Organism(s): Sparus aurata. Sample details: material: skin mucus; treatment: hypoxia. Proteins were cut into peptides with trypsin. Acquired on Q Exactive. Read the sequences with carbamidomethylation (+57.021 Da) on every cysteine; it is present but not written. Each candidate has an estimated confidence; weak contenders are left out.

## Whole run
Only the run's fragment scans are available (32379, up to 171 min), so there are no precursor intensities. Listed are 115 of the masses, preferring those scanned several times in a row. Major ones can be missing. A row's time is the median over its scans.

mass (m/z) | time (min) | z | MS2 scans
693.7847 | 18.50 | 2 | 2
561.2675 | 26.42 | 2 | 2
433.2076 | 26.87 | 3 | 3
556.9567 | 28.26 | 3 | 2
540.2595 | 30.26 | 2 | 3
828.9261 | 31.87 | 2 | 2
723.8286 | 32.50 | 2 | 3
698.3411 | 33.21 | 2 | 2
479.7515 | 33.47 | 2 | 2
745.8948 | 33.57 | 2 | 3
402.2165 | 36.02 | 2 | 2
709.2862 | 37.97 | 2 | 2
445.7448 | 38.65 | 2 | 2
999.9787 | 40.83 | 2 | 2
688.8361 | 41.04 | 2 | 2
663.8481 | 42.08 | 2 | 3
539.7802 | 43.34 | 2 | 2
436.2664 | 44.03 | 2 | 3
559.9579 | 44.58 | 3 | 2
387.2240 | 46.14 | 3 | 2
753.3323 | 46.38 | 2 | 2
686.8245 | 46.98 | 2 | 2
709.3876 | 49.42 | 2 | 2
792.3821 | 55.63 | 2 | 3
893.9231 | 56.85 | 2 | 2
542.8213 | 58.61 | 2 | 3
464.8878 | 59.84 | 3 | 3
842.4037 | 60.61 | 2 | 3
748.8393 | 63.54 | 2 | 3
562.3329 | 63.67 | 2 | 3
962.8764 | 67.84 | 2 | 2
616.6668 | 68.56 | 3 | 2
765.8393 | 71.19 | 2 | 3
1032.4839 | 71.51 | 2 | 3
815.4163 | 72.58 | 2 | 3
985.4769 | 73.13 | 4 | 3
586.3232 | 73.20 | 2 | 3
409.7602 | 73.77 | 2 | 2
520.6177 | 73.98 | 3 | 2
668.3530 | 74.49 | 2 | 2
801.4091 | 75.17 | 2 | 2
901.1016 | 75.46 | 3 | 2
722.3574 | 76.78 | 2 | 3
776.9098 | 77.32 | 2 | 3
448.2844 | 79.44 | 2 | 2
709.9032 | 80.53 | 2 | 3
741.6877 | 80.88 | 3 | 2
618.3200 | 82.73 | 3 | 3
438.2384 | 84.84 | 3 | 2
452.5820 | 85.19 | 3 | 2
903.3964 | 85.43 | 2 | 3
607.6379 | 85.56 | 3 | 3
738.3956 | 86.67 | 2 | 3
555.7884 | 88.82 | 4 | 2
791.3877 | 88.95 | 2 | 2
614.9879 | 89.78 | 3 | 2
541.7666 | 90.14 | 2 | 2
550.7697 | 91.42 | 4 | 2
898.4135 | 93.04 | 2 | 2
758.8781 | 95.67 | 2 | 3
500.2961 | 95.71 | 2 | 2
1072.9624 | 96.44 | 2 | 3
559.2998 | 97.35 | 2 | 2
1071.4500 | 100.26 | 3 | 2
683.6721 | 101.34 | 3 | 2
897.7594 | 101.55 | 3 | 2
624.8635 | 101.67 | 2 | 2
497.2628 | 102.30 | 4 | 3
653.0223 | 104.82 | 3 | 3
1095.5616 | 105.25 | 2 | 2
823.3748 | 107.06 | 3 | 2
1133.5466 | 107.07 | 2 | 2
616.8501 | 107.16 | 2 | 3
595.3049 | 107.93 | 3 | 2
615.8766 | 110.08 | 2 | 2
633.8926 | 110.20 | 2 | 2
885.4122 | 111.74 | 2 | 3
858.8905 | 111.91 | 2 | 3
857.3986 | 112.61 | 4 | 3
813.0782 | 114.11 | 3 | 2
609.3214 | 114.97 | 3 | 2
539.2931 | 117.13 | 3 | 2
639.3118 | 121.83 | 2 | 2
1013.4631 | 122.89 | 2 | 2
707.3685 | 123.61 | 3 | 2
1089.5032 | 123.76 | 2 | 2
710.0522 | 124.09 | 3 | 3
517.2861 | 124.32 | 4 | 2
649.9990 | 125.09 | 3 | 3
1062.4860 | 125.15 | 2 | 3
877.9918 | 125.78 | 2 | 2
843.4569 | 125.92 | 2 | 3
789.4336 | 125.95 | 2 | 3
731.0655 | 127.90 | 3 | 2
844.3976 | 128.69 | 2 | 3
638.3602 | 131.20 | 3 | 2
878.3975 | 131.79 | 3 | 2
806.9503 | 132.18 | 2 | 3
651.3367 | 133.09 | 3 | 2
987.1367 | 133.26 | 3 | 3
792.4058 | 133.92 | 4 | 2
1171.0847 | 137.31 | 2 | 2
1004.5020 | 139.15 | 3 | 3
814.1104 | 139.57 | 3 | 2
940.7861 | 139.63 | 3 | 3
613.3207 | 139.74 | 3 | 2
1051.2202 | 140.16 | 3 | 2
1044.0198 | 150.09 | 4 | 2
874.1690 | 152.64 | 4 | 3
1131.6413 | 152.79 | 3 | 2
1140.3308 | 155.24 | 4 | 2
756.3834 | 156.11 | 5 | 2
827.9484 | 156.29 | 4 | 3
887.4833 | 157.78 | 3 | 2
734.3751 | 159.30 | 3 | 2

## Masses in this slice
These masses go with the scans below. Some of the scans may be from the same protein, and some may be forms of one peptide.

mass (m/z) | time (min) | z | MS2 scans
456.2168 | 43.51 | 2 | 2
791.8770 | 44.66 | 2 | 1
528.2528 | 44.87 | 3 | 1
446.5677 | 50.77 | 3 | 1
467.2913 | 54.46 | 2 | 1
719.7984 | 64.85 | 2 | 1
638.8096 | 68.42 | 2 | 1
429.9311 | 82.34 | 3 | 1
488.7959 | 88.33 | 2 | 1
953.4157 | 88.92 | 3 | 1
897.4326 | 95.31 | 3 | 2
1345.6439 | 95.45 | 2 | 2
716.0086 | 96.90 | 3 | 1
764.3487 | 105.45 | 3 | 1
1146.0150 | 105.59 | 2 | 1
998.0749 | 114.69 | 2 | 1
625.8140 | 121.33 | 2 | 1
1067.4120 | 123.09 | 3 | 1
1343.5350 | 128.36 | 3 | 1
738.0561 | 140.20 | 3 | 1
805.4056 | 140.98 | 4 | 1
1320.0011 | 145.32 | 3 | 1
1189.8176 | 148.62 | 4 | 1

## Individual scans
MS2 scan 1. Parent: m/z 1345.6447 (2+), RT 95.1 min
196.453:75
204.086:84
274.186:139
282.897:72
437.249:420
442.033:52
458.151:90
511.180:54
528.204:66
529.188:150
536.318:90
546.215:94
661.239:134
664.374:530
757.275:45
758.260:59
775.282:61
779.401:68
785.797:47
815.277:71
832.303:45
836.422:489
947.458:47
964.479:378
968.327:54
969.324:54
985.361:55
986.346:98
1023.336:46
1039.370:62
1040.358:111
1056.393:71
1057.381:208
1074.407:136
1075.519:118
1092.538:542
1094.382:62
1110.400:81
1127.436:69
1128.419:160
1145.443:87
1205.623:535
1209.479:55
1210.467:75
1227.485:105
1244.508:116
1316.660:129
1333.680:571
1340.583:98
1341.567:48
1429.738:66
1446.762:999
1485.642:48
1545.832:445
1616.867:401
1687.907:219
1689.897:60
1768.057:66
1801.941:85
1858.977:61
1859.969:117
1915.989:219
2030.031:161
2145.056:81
Leading candidate: TGSDNADNGGNAAVLQLQQGDQVYVR [near certain]
Source protein: Complement C1q-like protein 4 (LOC115589661, A0A671VX03)
Fragment matches: 1446.762 = y12, 1333.680 = y11, 1092.538 = y9, 1205.623 = y10, 664.374 = y5, 836.422 = y7, 1545.832 = y13, 437.249 = y3, 1616.867 = y14, 964.479 = y8, 1687.907 = y15, 1915.989 = y18, 1057.381 = b12-NH3, 2030.031 = y19, 1128.419 = b13-NH3, 529.188 = b6-NH3, 274.186 = y2, 1074.407 = b12, 661.239 = b7, 1316.660 = y11-NH3, 1075.519 = y9-NH3, 1859.969 = y17 isotope, 1244.508 = b14, 1227.485 = b14-NH3, 986.346 = b11-NH3, 546.215 = b6, 536.318 = y4, 458.151 = b5-NH3, 1145.443 = b13, 1801.941 = y16, 2145.056 = y20, 1056.393 = b12-H2O, 815.277 = b9-NH3, 1127.436 = b13-H2O, 779.401 = y6, 1429.738 = y12-NH3, 528.204 = b6-H2O, 775.282 = b8, 1858.977 = y17, 758.260 = b8-NH3, 985.361 = b11-H2O, 1485.642 = b16, 947.458 = y8-NH3, 832.303 = b9, 757.275 = b8-H2O

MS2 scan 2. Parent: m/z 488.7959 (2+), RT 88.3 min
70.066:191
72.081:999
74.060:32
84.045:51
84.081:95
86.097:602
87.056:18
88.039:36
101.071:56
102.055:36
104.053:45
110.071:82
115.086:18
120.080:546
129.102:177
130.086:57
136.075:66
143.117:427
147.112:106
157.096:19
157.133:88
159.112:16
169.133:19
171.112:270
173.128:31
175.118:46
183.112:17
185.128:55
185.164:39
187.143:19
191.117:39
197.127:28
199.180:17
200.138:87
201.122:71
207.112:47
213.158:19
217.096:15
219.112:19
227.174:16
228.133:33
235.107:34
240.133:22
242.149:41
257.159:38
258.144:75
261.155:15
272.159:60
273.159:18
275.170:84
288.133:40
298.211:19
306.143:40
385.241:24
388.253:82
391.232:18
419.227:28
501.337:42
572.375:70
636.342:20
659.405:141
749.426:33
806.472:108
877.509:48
Leading candidate: VAFSALLQK [near certain]
Source protein: Complement C1q-like protein 4 (LOC115589661, A0A671VX03)
Fragment matches: 72.081 = imm V, 86.097 = imm L/I, 120.080 = imm F, 143.117 = a2, 171.112 = b2, 129.102 = y1-H2O, 659.405 = y6, 806.472 = y7, 147.112 = y1, 84.081 = imm K-NH3, 157.133 = internal-AL-CO, 275.170 = y2, 388.253 = y3, 258.144 = y2-NH3, 572.375 = y5, 272.159 = internal-SAL, 130.086 = y1-NH3, 101.071 = imm Q, 185.128 = internal-AL, 84.045 = imm Q-NH3, 877.509 = y8, 207.112 = internal-FS-CO, 501.337 = y4, 242.149 = internal-LQ, 306.143 = internal-AFS, 288.133 = internal-AFS-H2O, 191.117 = internal-AF-CO, 257.159 = y2-H2O, 235.107 = internal-FS, 419.227 = internal-FSAL, 385.241 = internal-SALL, 219.112 = internal-AF, 298.211 = internal-ALL, 199.180 = internal-LL-CO, 227.174 = internal-LL, 217.096 = internal-FS-H2O

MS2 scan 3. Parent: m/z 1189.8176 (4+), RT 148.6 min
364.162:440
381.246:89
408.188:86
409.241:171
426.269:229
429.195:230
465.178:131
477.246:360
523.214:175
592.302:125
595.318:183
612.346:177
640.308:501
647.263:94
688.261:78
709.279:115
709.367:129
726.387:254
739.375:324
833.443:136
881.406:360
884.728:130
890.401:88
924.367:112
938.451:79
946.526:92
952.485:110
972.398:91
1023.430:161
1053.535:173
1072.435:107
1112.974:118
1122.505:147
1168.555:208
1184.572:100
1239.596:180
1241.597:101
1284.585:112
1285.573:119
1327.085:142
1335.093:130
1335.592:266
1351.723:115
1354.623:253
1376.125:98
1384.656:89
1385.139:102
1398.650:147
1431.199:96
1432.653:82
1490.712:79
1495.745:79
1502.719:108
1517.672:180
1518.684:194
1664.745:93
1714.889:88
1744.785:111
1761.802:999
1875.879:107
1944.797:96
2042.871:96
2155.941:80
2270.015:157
Leading candidate: QLALWNPSNMEEAITVHEMDTSNGVLLPFYDADTNVVYLCGK with an M+1 precursor [very likely]
Fragment matches: 1761.802 = y15, 640.308 = y5, 364.162 = y3, 477.246 = y4, 881.406 = y15++, 739.375 = y6, 1335.592 = b24++ isotope, 726.387 = b6, 1354.623 = y12, 426.269 = b4, 1168.555 = y10, 1518.684 = y13 isotope, 595.318 = b5-NH3, 1239.596 = y11, 1517.672 = y13, 612.346 = b5, 523.214 = internal-PFYD, 1053.535 = y9, 409.241 = b4-NH3, 1335.093 = b24++, 709.367 = b6-NH3, 709.279 = internal-PFYDAD, 1284.585 = b11, 1744.785 = y15-NH3, 952.485 = y8, 1376.125 = b25-NH3++, 1664.745 = y14, 408.188 = internal-PFY, 1432.653 = b26-NH3++, 688.261 = internal-PSNMEE

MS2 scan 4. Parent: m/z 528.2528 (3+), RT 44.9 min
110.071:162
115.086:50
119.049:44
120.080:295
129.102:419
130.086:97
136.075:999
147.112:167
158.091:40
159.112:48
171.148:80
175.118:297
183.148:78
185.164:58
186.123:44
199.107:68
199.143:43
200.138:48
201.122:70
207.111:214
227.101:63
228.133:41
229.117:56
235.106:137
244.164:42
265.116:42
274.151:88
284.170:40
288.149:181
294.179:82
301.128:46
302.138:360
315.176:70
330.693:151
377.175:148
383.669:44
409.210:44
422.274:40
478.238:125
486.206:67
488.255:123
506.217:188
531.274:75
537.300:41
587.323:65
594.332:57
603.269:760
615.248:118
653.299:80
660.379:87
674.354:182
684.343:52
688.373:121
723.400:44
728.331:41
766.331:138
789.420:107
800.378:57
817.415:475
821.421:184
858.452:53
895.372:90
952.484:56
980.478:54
Leading candidate: ASRYPIEYPESDR [near certain]
Source protein: PARP catalytic domain-containing protein (A0A671XHZ7)
Fragment matches: 136.075 = imm Y, 603.269 = y5, 817.415 = b7, 302.138 = y5++, 175.118 = y1, 506.217 = y4, 288.149 = b5++, 377.175 = y3, 766.331 = y6, 478.238 = b4, 688.373 = b6, 789.420 = a7, 895.372 = y7, 660.379 = a6, 315.176 = b3, 199.107 = internal-PE-CO, 227.101 = internal-PE, 952.484 = a8, 980.478 = b8, 383.669 = y6++, 409.210 = b7++, 158.091 = b3++

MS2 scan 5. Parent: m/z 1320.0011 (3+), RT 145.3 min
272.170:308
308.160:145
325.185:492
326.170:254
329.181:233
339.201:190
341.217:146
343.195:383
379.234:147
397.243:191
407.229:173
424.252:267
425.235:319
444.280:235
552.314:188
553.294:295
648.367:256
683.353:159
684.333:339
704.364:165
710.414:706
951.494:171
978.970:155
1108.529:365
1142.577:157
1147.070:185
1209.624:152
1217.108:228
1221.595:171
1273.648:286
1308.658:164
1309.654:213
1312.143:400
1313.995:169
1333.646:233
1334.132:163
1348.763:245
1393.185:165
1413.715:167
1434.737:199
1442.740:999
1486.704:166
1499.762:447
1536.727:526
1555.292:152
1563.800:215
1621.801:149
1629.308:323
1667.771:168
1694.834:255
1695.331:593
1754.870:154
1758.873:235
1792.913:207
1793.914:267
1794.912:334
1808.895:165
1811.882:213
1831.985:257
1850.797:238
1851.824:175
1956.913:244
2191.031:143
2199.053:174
Leading candidate: QLTVQMMQNPQILAALQERLDGLNGSPSGYMESLPK [very likely]
Source protein: Nucleosome assembly protein 1-like 1 (NAP1L1, A0A671YLZ0)
Fragment matches: 1442.740 = y27++, 1695.331 = y31++ isotope, 1536.727 = y15, 325.185 = b3-H2O, 1499.762 = y28++, 343.195 = b3, 1108.529 = y10, 684.333 = b6-NH3, 1629.308 = y30++, 425.235 = b4-NH3, 553.294 = b5-NH3, 1273.648 = y24++, 424.252 = b4-H2O, 1694.834 = y31++, 326.170 = b3-NH3, 1758.873 = y32++, 444.280 = y4, 329.181 = internal-TVQ, 1217.108 = y23++, 1563.800 = y29++, 339.201 = internal-PQI, 552.314 = b5-H2O, 1313.995 = precursor-H2O+++, 704.364 = y6, 683.353 = b6-H2O, 1555.292 = y29-NH3++

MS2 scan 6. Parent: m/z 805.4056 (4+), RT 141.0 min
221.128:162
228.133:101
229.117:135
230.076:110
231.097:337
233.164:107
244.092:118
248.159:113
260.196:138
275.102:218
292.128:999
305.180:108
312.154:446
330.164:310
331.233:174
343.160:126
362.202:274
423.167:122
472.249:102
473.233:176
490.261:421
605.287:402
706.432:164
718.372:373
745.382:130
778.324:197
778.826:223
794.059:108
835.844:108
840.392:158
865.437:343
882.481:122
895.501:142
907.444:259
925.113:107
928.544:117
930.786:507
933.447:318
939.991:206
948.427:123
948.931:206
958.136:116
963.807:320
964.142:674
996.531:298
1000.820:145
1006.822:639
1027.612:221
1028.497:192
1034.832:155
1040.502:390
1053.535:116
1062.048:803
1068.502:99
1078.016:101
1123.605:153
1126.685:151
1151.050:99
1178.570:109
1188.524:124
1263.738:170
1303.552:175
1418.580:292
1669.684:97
Leading candidate: VTEVATRPLIQDLLNHDDCYFLDQGGTK [very likely]
Source protein: Advillin (AVIL, A0A671YD41)
Fragment matches: 964.142 = y25+++ isotope, 1006.822 = y26+++, 930.786 = y24+++, 312.154 = b3-H2O, 490.261 = y5, 605.287 = y6, 1040.502 = y27+++, 718.372 = y7, 865.437 = y8, 231.097 = internal-TE, 963.807 = y25+++, 330.164 = b3, 1418.580 = y12, 362.202 = y4, 778.826 = y13++ isotope, 948.931 = y16++ isotope, 778.324 = y13++, 1028.497 = y9, 473.233 = y5-NH3, 1303.552 = y11, 229.117 = internal-EV, 1188.524 = y10, 948.427 = y16++, 244.092 = internal-QD, 248.159 = y2, 305.180 = y3, 472.249 = y5-H2O, 228.133 = internal-LN, 1669.684 = y14

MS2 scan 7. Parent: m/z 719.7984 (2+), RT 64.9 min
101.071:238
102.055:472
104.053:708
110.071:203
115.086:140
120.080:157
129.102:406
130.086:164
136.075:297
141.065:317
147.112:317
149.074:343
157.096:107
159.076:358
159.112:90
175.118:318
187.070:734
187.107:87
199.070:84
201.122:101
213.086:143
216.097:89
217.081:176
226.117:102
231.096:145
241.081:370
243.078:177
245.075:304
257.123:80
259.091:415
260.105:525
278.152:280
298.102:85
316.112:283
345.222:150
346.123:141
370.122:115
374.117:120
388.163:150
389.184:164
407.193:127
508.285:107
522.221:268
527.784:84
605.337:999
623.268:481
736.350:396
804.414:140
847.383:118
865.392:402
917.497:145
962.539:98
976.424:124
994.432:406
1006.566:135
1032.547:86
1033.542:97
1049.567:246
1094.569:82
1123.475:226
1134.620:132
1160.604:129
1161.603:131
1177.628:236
Leading candidate: ADEEEELTDEMK [near certain]
Source protein: a variant or close relative of Nucleosome assembly protein 1-like 1 (NAP1L1, A0A671YLZ0)
Fragment matches: 187.070 = b2, 104.053 = imm M, 623.268 = y5, 102.055 = imm E, 994.432 = y8, 129.102 = y1-H2O, 865.392 = y7, 736.350 = y6, 159.076 = a2, 147.112 = y1, 316.112 = b3, 278.152 = y2, 522.221 = y4, 1123.475 = y9, 130.086 = y1-NH3, 389.184 = y3-H2O, 346.123 = internal-TDE, 407.193 = y3, 976.424 = y8-H2O, 374.117 = internal-DEE, 847.383 = y7-H2O, 298.102 = b3-H2O

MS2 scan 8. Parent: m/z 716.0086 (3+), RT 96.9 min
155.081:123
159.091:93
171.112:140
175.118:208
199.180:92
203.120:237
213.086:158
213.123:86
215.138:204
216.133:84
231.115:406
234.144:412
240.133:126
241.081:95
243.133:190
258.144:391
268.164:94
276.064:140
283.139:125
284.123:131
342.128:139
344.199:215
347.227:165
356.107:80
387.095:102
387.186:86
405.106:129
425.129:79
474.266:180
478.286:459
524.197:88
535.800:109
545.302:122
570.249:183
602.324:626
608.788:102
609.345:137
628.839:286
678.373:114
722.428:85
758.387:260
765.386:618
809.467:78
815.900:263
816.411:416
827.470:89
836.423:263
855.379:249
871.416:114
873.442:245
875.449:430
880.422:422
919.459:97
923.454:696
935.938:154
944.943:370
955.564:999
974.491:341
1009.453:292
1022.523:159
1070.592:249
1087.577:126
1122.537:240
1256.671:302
Leading candidate: SGLEEDCVWDPNRIQISK [very likely]
Source protein: PARP catalytic domain-containing protein (A0A671XHZ7)
Fragment matches: 955.564 = y8, 478.286 = y8++, 880.422 = y14++, 234.144 = y2, 258.144 = b3, 944.943 = y15++, 1256.671 = y10, 628.839 = y10++, 815.900 = y13++, 758.387 = y12++, 1070.592 = y9, 347.227 = y3, 935.938 = y15-H2O++, 609.345 = internal-PNRIQ, 405.106 = internal-EDC, 240.133 = b3-H2O, 678.373 = y11++, 871.416 = y14-H2O++, 535.800 = y9++, 387.095 = internal-EDC-H2O, 159.091 = imm W, 387.186 = b4, 722.428 = internal-PNRIQI, 216.133 = y2-H2O
Likely interfering peptide: VGEPGQTGEPGLVSAYGAGLER [z=3] - 175.118 = y1, 474.266 = y4, 545.302 = y5, 602.324 = y6, 765.386 = y7, 836.423 = y8, 855.379 = b9, 923.454 = y9, 1009.453 = b11, 1022.523 = y10, 1122.537 = b12

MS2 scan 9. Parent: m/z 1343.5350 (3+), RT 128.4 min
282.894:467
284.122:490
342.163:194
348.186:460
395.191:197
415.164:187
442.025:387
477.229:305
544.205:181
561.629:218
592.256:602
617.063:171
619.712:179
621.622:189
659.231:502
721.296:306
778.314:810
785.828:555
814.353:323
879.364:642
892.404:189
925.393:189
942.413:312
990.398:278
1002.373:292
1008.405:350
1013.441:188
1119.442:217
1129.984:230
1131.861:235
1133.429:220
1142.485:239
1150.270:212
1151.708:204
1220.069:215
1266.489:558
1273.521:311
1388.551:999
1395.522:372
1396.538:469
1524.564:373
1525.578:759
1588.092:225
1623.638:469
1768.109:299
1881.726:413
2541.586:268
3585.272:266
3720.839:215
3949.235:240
Leading candidate: [+42.0106]-MADIDNKDQAEMDPADMEDVEEVEEEETGEDENSK [toss-up]; or MADIDNK[+42.0106]DQAEMDPADMEDVEEVEEEETGEDENSK [toss-up]
Same sequence; the site is what is uncertain.
Source protein: Nucleosome assembly protein 1-like 1 (NAP1L1, A0A671YLZ0)
Fragment matches, assuming the first: 778.314 = y7, 879.364 = y8, 592.256 = y5, 1266.489 = y11, 659.231 = internal-PADMED, 284.122 = internal-DPA, 1623.638 = y14, 348.186 = y3, 1395.522 = y12, 1008.405 = y9, 1273.521 = b11, 721.296 = y6, 477.229 = y4, 990.398 = y9-H2O, 1119.442 = y10-H2O, 415.164 = internal-MDPA, 544.205 = internal-PADME

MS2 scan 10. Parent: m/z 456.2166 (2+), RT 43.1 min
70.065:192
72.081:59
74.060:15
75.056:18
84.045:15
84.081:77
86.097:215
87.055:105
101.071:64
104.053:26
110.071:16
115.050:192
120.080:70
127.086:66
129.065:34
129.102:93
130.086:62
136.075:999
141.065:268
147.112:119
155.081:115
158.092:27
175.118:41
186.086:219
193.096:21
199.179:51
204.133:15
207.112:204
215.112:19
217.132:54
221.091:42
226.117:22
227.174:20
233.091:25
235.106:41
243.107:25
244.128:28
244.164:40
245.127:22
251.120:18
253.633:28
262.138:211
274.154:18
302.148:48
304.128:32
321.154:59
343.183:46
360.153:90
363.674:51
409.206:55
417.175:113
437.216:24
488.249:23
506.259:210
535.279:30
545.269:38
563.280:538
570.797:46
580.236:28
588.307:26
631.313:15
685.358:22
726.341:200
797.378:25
Leading candidate: GGAYGPFDK [near certain]
Source protein: Complement C1q-like protein 4 (LOC115589661, A0A671VX03)
Fragment matches: 136.075 = imm Y, 563.280 = y5, 186.086 = b3, 262.138 = y2, 506.259 = y4, 207.112 = internal-AY-CO, 726.341 = y6, 70.065 = imm P, 115.050 = b2, 147.112 = y1, 155.081 = internal-GP, 417.175 = internal-GPFD, 87.055 = a2, 129.102 = y1-H2O, 360.153 = internal-PFD, 84.081 = imm K-NH3, 120.080 = imm F, 127.086 = internal-GP-CO, 101.071 = internal-GA-CO, 130.086 = y1-NH3, 409.206 = y3, 217.132 = internal-PF-CO, 363.674 = y6++, 302.148 = internal-GPF, 221.091 = internal-YG, 235.106 = internal-AY, 545.269 = y5-H2O, 129.065 = internal-GA, 244.128 = y2-H2O, 253.633 = y4++, 158.092 = a3, 797.378 = y7, 488.249 = y4-H2O, 245.127 = internal-PF, 193.096 = internal-YG-CO

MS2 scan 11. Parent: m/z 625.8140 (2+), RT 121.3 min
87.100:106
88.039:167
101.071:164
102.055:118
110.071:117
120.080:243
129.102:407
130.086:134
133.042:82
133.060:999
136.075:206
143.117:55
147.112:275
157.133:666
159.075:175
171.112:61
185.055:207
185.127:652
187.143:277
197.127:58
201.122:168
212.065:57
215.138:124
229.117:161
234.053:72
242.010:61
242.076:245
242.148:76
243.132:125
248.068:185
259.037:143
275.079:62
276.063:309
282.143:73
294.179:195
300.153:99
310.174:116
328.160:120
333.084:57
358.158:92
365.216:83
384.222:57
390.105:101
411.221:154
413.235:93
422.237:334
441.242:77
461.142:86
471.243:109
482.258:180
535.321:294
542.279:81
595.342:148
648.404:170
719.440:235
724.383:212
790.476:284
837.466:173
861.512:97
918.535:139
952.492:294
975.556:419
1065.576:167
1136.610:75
Leading candidate: DCGGAAAILGAFK [near certain]
Source protein: Aminopeptidase like 1 (NPEPL1, A0A671YI76)
Fragment matches: 975.556 = y11, 129.102 = y1-H2O, 422.237 = y4, 276.063 = b2, 535.321 = y5, 790.476 = y8, 147.112 = y1, 120.080 = imm F, 719.440 = y7, 294.179 = y2, 248.068 = a2, 648.404 = y6, 88.039 = a1, 918.535 = y10, 130.086 = y1-NH3, 390.105 = b4, 861.512 = y9, 461.142 = b5, 365.216 = y3, 133.042 = imm C(cam), 242.148 = internal-LGA, 275.079 = internal-CGG, 333.084 = b3

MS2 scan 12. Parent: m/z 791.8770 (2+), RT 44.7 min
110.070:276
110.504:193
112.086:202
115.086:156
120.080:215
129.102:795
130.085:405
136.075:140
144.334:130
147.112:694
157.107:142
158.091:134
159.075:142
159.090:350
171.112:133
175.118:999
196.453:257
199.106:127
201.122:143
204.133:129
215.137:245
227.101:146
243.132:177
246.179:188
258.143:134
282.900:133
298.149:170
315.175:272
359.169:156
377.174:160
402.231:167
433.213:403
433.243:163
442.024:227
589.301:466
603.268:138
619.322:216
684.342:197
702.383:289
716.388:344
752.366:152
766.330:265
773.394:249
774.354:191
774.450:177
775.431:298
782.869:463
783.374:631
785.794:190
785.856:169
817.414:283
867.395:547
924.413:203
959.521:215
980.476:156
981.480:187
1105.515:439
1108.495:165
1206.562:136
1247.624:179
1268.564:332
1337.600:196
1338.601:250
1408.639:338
Same neutral mass as scan 4, at another charge and at about the same time. The peaks in common include scan 4's b3, b7, b8, y1, y3, y5 and y6.
Leading candidate: ASRYPIEYPESDR [near certain]
Source protein: PARP catalytic domain-containing protein (A0A671XHZ7)
Fragment matches: 175.118 = y1, 783.374 = precursor-H2O++ isotope, 782.869 = precursor-H2O++, 1105.515 = y9, 1408.639 = b12, 1268.564 = y10, 817.414 = b7, 315.175 = b3, 766.330 = y6, 112.086 = imm R-NH3, 981.480 = b8 isotope, 298.149 = b3-NH3, 377.174 = y3, 359.169 = y3-H2O, 980.476 = b8, 159.075 = b2, 157.107 = y1-H2O, 136.075 = imm Y, 603.268 = y5, 1206.562 = b10, 158.091 = y1-NH3

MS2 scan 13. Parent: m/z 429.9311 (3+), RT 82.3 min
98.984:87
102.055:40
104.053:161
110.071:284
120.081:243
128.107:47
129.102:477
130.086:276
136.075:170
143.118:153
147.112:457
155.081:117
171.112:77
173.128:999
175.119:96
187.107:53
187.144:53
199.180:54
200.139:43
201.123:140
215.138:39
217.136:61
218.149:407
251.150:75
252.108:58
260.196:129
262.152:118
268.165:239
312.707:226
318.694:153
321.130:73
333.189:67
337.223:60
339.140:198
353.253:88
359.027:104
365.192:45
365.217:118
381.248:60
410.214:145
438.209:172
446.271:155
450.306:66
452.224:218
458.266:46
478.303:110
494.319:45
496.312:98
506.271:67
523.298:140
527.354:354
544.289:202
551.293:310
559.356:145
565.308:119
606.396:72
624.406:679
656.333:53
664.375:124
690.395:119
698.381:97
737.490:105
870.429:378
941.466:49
Leading candidate: VSNHLIPPGLLK [near certain]
Source protein: Protein FAM111A-like (LOC115589220, A0A671UJ99)
Fragment matches: 624.406 = y6, 129.102 = y1-H2O, 147.112 = y1, 527.354 = y5, 551.293 = b5, 110.071 = imm H, 130.086 = y1-NH3, 268.165 = internal-PGL, 312.707 = y6++, 452.224 = internal-SNHL, 339.140 = internal-SNH, 438.209 = b4, 410.214 = a4, 523.298 = a5, 260.196 = y2, 664.375 = b6, 365.217 = internal-IPPG, 478.303 = internal-PPGLL, 737.490 = y7, 321.130 = internal-SNH-H2O, 381.248 = internal-PGLL, 187.107 = b2, 187.144 = y3++, 494.319 = y9++, 365.192 = internal-NHL

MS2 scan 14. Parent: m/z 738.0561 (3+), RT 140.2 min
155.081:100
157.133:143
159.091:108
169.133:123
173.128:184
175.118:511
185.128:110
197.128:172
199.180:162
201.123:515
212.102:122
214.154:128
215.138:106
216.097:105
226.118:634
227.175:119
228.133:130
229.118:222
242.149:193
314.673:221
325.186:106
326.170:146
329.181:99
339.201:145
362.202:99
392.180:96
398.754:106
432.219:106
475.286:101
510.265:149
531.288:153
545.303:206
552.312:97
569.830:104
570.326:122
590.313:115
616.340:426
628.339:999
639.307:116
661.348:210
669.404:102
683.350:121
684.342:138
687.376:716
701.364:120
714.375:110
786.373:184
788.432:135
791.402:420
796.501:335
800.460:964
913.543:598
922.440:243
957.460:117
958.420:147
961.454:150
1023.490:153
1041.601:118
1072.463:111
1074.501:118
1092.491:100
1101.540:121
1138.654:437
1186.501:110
Leading candidate: QLTVQMMQNPQILAALQER [near certain]
Source protein: Nucleosome assembly protein 1-like 1 (NAP1L1, A0A671YLZ0)
Fragment matches: 800.460 = y7, 687.376 = y6, 226.118 = internal-PQ, 913.543 = y8, 201.123 = internal-TV, 175.118 = y1, 1138.654 = y10, 616.340 = y5, 545.303 = y4, 242.149 = b2, 173.128 = internal-TV-CO, 197.128 = internal-LT-H2O, 199.180 = internal-IL-CO, 326.170 = b3-NH3, 339.201 = internal-PQI, 157.133 = internal-LA-CO, 684.342 = b6-NH3, 228.133 = internal-VQ, 214.154 = a2, 212.102 = internal-NP, 570.326 = b5, 683.350 = b6-H2O, 701.364 = b6, 227.175 = internal-IL, 1074.501 = b9, 1041.601 = y9, 185.128 = internal-LA, 432.219 = y3, 215.138 = internal-LT, 325.186 = b3-H2O, 569.830 = y10++, 329.181 = internal-TVQ, 552.312 = b5-H2O
Likely interfering peptide: DLYANTVLSGGTTMYPGIADR [z=3] - 229.118 = b2, 392.180 = b3, 531.288 = y5, 628.339 = y6, 791.402 = y7, 922.440 = y8, 1023.490 = y9

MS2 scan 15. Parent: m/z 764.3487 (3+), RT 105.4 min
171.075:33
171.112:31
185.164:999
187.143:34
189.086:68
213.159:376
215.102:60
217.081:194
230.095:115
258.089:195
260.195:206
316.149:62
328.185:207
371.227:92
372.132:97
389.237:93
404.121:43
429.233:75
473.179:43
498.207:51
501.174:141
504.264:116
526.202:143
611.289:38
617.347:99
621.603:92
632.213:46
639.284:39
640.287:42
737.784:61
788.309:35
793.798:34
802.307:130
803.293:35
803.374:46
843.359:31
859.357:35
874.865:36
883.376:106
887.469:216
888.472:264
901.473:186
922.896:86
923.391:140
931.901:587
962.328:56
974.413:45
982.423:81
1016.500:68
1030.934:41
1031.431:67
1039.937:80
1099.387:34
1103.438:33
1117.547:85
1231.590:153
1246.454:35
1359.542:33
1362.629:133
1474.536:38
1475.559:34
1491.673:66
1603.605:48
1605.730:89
Leading candidate: IVDTPCNEMNTDHFLDEIK [near certain]
Source protein: Aminopeptidase like 1 (NPEPL1, A0A671YI76)
Fragment matches: 185.164 = a2, 931.901 = y15++, 213.159 = b2, 328.185 = b3, 260.195 = y2, 258.089 = internal-PC, 217.081 = internal-DT, 901.473 = y7, 1231.590 = y10, 501.174 = internal-PCNE, 923.391 = y15-NH3++, 1362.629 = y11, 504.264 = y4, 230.095 = internal-PC-CO, 883.376 = y14++, 617.347 = y5, 372.132 = internal-PCN, 389.237 = y3, 371.227 = y3-H2O, 922.896 = y15-H2O++, 1117.547 = y9, 982.423 = y16++, 1039.937 = y17++, 429.233 = b4, 189.086 = internal-DT-CO, 1016.500 = y8, 1031.431 = y17-NH3++, 1491.673 = y12, 316.149 = internal-VDT, 215.102 = internal-VD, 632.213 = internal-PCNEM, 473.179 = internal-TPCN, 404.121 = internal-CNE, 1030.934 = y17-H2O++, 874.865 = y14-NH3++

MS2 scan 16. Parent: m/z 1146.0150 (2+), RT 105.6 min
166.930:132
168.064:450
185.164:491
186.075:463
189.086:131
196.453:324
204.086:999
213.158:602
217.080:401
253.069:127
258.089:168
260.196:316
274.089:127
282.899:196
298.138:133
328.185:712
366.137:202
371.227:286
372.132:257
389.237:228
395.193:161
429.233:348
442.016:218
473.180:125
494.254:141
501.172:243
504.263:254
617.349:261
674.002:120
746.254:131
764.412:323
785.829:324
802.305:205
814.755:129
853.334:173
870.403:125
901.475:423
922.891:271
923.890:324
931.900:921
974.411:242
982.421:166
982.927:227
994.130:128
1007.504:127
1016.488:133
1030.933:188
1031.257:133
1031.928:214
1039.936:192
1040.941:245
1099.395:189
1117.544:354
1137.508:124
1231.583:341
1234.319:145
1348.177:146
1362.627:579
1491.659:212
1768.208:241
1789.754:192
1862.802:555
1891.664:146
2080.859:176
The same neutral mass as scan 15, at another charge and at about the same time. Recurring here: scan 15's y8, y9, y10, y11, y12, y15++, y16++ and y17++.
Leading candidate: IVDTPCNEMNTDHFLDEIK [near certain]
Source protein: Aminopeptidase like 1 (NPEPL1, A0A671YI76)
Fragment matches: 931.900 = y15++, 328.185 = b3, 213.158 = b2, 1362.627 = y11, 1862.802 = y15, 185.164 = a2, 901.475 = y7, 217.080 = internal-DT, 1117.544 = y9, 429.233 = b4, 1231.583 = y10, 764.412 = y6, 260.196 = y2, 371.227 = y3-H2O, 922.891 = y15-H2O++, 617.349 = y5, 372.132 = internal-PCN, 504.263 = y4, 501.172 = internal-PCNE, 389.237 = y3, 982.927 = y16++ isotope, 1491.659 = y12, 1039.936 = y17++, 1030.933 = y17-H2O++, 258.089 = internal-PC, 982.421 = y16++, 1016.488 = y8, 189.086 = internal-DT-CO, 746.254 = internal-PCNEMN, 473.180 = internal-TPCN, 1137.508 = precursor-NH3++

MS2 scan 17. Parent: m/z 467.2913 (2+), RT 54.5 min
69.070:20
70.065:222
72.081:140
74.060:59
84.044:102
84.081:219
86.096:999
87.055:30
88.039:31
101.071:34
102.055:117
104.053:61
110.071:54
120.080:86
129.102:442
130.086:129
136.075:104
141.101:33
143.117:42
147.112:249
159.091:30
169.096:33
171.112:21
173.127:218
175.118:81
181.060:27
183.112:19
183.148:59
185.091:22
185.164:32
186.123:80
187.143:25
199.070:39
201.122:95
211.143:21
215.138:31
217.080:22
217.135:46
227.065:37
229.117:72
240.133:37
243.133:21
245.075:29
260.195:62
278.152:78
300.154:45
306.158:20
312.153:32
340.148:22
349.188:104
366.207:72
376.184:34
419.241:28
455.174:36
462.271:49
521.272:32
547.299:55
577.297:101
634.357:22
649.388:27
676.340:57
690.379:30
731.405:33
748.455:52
Leading candidate: GKVEFLLK [near certain]
Source protein: Chromobox 1 (cbx1a, A0A671TY86)
Fragment matches: 86.096 = imm L/I, 129.102 = y1-H2O, 147.112 = y1, 84.081 = imm K-NH3, 72.081 = imm V, 130.086 = y1-NH3, 102.055 = imm E, 84.044 = imm E-H2O, 120.080 = imm F, 186.123 = b2, 260.195 = y2, 748.455 = y6, 376.184 = internal-VEF, 169.096 = b2-NH3, 649.388 = y5

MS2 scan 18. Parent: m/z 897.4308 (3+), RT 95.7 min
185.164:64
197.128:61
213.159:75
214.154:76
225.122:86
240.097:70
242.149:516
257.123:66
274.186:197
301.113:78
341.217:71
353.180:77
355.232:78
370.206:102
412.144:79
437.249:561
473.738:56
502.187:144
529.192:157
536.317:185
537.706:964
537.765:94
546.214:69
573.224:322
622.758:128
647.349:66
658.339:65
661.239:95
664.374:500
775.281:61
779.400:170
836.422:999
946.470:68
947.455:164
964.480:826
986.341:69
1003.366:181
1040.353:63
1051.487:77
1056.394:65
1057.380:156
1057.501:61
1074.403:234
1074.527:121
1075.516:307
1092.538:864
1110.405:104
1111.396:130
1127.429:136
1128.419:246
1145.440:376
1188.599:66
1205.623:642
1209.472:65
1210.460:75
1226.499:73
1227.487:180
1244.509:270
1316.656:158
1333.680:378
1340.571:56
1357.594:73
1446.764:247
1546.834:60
The same neutral mass as scan 1, in a different charge state. Shared peaks include scan 1's y5, y6, y7, y8, y9, y10, y11 and y12.
Leading candidate: TGSDNADNGGNAAVLQLQQGDQVYVR [near certain]
Source protein: Complement C1q-like protein 4 (LOC115589661, A0A671VX03)
Fragment matches: 836.422 = y7, 1092.538 = y9, 964.480 = y8, 1205.623 = y10, 437.249 = y3, 242.149 = internal-LQ, 664.374 = y5, 1333.680 = y11, 1145.440 = b13, 1075.516 = y9-NH3, 1244.509 = b14, 1446.764 = y12, 1128.419 = b13-NH3, 1074.403 = b12, 274.186 = y2, 536.317 = y4, 1003.366 = b11, 1227.487 = b14-NH3, 779.400 = y6, 947.455 = y8-NH3, 1316.656 = y11-NH3, 529.192 = b6-NH3, 1057.380 = b12-NH3, 1127.429 = b13-H2O, 1074.527 = y9-H2O, 370.206 = internal-QLQ, 661.239 = b7, 537.765 = y9-H2O++, 355.232 = internal-LQL, 301.113 = internal-DNA, 214.154 = internal-LQ-CO, 213.159 = internal-VL, 1357.594 = b15, 1226.499 = b14-H2O, 341.217 = internal-VLQ, 986.341 = b11-NH3, 546.214 = b6, 946.470 = y8-H2O, 1188.599 = y10-NH3, 257.123 = internal-QQ, 647.349 = y5-NH3, 1056.394 = b12-H2O, 658.339 = y11-H2O++, 185.164 = internal-VL-CO, 775.281 = b8, 473.738 = y8-H2O++, 1340.571 = b15-NH3

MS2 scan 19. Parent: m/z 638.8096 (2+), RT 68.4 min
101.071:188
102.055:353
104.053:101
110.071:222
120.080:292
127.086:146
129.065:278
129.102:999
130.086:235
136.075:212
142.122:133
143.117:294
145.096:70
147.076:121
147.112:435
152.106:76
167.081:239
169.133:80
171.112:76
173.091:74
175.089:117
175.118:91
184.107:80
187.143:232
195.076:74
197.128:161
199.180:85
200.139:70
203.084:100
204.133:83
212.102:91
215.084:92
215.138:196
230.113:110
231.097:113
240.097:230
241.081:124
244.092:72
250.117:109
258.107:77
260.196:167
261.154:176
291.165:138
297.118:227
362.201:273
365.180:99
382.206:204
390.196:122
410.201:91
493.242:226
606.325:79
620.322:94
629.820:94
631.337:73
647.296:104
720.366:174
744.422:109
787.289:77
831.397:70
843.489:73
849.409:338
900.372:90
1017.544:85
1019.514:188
Leading candidate: EQGIENIMTGGK [very likely]
Source protein: Protein FAM111A-like (LOC115589220, A0A671UJ99)
Fragment matches: 129.102 = y1-H2O, 147.112 = y1, 102.055 = a1, 849.409 = y8, 362.201 = y4, 130.086 = y1-NH3, 240.097 = b2-H2O, 297.118 = b3-H2O, 493.242 = y5, 101.071 = imm Q, 1019.514 = y10, 261.154 = y3, 720.366 = y7, 241.081 = b2-NH3, 230.113 = a2, 104.053 = imm M, 410.201 = b4-H2O, 204.133 = y2, 606.325 = y6, 258.107 = b2, 831.397 = y8-H2O

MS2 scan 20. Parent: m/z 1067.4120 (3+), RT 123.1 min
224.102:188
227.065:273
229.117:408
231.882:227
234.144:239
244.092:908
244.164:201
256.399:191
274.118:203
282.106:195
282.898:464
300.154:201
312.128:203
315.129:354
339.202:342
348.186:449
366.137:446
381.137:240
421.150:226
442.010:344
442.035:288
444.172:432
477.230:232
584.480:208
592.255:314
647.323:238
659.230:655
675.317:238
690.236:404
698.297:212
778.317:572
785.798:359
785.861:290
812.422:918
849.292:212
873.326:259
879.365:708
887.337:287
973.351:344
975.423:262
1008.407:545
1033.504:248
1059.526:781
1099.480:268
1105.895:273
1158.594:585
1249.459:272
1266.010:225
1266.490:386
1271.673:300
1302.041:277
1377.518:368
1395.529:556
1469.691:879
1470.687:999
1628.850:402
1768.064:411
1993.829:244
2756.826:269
Leading candidate: DQAEMDPADMEDVEEVEEEETGEDENSK with an M+1 precursor [near certain]
Source protein: Nucleosome assembly protein 1-like 1 (NAP1L1, A0A671YLZ0)
Fragment matches: 244.092 = b2, 879.365 = y8, 659.230 = internal-PADMED, 778.317 = y7, 1395.529 = y12, 1008.407 = y9, 348.186 = y3, 444.172 = b4, 690.236 = b6, 1266.490 = y11, 1377.518 = y12-H2O, 315.129 = b3, 973.351 = b9, 592.255 = y5, 227.065 = b2-NH3, 1249.459 = y11-NH3, 234.144 = y2, 477.230 = y4

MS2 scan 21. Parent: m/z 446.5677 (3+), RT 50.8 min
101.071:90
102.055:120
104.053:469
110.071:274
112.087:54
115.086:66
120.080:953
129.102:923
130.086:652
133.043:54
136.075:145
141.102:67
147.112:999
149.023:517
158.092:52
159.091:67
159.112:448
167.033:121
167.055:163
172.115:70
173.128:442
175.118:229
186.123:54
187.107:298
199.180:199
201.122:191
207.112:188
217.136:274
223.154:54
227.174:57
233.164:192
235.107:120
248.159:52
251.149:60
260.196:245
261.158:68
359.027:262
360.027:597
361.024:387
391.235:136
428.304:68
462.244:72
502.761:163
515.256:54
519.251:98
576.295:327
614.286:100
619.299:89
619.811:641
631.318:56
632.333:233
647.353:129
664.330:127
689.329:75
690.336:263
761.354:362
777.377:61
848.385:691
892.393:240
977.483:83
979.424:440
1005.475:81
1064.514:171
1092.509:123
Leading candidate: VSFARPSSDMIK [near certain]
Source protein: ELAV-like protein (ELAVL1, A0A671TZX1)
Fragment matches: 147.112 = y1, 120.080 = imm F, 129.102 = y1-H2O, 130.086 = y1-NH3, 619.811 = y11++, 104.053 = imm M, 159.112 = a2, 576.295 = y10++, 187.107 = b2, 260.196 = y2, 502.761 = y9++, 391.235 = y3, 462.244 = internal-SFAR, 777.377 = y7, 112.087 = imm R-NH3

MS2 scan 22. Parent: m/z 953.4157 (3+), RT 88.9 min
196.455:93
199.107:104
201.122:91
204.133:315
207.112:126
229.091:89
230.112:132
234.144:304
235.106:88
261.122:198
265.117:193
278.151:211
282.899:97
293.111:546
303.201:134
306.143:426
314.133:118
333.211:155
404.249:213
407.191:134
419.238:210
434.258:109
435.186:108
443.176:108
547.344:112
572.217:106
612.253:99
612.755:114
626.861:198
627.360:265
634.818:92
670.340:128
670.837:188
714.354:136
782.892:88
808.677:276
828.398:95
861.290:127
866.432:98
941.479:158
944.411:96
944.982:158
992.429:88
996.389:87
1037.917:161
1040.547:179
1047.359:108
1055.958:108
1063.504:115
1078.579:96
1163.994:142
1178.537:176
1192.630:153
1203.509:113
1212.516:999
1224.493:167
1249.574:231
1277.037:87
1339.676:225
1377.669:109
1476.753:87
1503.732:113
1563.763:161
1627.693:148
Leading candidate: AAYEPTDEECEWKADEEEELTVSK [near certain]
Source protein: Nucleosome assembly protein 1-like 1 (NAP1L1, A0A671YLZ0)
Fragment matches: 1212.516 = y20++, 306.143 = b3, 234.144 = y2, 1249.574 = y11, 278.151 = a3, 1178.537 = y10, 1563.763 = y13, 333.211 = y3, 1163.994 = y19++, 407.191 = a4, 314.133 = internal-PTD, 1063.504 = y9, 1203.509 = y20-H2O++, 547.344 = y5, 1377.669 = y12, 434.258 = y4, 1055.958 = y17++, 435.186 = b4, 443.176 = internal-EPTD, 572.217 = internal-PTDEE, 1277.037 = y21++
Likely interfering peptide: GATLSHFNIVNNAYTVGK [z=2] - 204.133 = y2, 230.112 = b3, 303.201 = y3, 404.249 = y4, 714.354 = b7, 828.398 = b8, 866.432 = y8, 941.479 = b9, 1040.547 = b10, 1078.579 = y10, 1192.630 = y11, 1339.676 = b13, 1476.753 = y13

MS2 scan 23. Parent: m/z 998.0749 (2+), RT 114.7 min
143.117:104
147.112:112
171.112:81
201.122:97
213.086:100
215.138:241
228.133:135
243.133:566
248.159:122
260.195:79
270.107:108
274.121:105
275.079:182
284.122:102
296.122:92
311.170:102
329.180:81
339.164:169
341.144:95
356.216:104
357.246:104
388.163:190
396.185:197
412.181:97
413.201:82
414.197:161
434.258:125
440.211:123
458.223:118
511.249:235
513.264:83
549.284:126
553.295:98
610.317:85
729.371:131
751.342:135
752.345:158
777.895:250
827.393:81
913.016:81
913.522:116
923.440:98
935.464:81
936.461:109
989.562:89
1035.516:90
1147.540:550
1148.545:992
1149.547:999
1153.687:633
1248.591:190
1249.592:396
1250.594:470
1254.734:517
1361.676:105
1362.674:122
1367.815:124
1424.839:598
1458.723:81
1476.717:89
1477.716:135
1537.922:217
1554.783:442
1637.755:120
Leading candidate: AVGTELGITPVIIRGEELK [near certain]
Source protein: Aminopeptidase like 1 (NPEPL1, A0A671YI76)
Fragment matches: 1153.687 = y10, 1424.839 = y13, 1254.734 = y11, 1537.922 = y14, 228.133 = b3, 1367.815 = y12, 440.211 = b5-H2O, 458.223 = b5, 913.522 = y17++ isotope, 147.112 = y1, 143.117 = a2, 311.170 = b4-H2O, 553.295 = b6-H2O, 989.562 = precursor-NH3++, 610.317 = b7-H2O, 171.112 = b2, 329.180 = b4, 913.016 = y17++, 260.195 = y2

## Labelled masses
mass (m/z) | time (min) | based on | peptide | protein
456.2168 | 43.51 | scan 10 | GGAYGPFDK | Complement C1q-like protein 4 (A0A671VX03)
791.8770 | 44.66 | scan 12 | ASRYPIEYPESDR | PARP catalytic domain-containing protein (A0A671XHZ7)
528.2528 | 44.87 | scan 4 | ASRYPIEYPESDR | PARP catalytic domain-containing protein (A0A671XHZ7)
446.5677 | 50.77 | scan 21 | VSFARPSSDMIK | ELAVL1
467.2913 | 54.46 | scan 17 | GKVEFLLK | cbx1a
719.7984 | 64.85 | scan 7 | ADEEEELTDEMK | a variant or close relative of NAP1L1
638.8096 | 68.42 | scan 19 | EQGIENIMTGGK | Protein FAM111A-like (A0A671UJ99)
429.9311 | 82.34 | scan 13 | VSNHLIPPGLLK | Protein FAM111A-like (A0A671UJ99)
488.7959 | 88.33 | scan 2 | VAFSALLQK | Complement C1q-like protein 4 (A0A671VX03)
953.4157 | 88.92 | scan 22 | AAYEPTDEECEWKADEEEELTVSK | NAP1L1
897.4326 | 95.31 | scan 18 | TGSDNADNGGNAAVLQLQQGDQVYVR | Complement C1q-like protein 4 (A0A671VX03)
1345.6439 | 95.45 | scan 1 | TGSDNADNGGNAAVLQLQQGDQVYVR | Complement C1q-like protein 4 (A0A671VX03)
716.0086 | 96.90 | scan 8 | SGLEEDCVWDPNRIQISK | PARP catalytic domain-containing protein (A0A671XHZ7)
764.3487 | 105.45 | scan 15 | IVDTPCNEMNTDHFLDEIK | NPEPL1
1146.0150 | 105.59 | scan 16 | IVDTPCNEMNTDHFLDEIK | NPEPL1
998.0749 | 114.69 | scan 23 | AVGTELGITPVIIRGEELK | NPEPL1
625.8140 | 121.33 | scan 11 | DCGGAAAILGAFK | NPEPL1
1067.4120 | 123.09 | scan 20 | DQAEMDPADMEDVEEVEEEETGEDENSK with an M+1 precursor | NAP1L1
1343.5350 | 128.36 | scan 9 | [+42.0106]-MADIDNKDQAEMDPADMEDVEEVEEEETGEDENSK (site uncertain) | NAP1L1
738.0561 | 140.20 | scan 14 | QLTVQMMQNPQILAALQER | NAP1L1
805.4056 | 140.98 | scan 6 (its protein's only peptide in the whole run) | VTEVATRPLIQDLLNHDDCYFLDQGGTK | AVIL (rests on one peptide)
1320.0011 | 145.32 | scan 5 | QLTVQMMQNPQILAALQERLDGLNGSPSGYMESLPK | NAP1L1
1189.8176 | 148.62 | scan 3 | QLALWNPSNMEEAITVHEMDTSNGVLLPFYDADTNVVYLCGK with an M+1 precursor | -

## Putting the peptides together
- Scans 1, 2, 10 and 18: 3 peptides of Complement C1q-like protein 4 (LOC115589661, A0A671VX03). These scans cover residues 9-26 and 91-116 of its 138 residues.
- Scans 4, 8 and 12: 2 peptides of PARP catalytic domain-containing protein (A0A671XHZ7). These scans cover residues 70-82 and 127-144 of its 168 residues.
- Scans 5, 7, 9, 14, 20 and 22: 6 peptides of Nucleosome assembly protein 1-like 1 (NAP1L1, A0A671YLZ0) or of its close relatives.
- Scans 11, 15, 16 and 23: 3 peptides of Aminopeptidase like 1 (NPEPL1, A0A671YI76). These scans cover residues 184-221 and 283-295 of its 523 residues.
- Scans 13 and 19: 2 peptides of Protein FAM111A-like (LOC115589220, A0A671UJ99). These scans cover residues 405-416 and 478-489 of its 580 residues.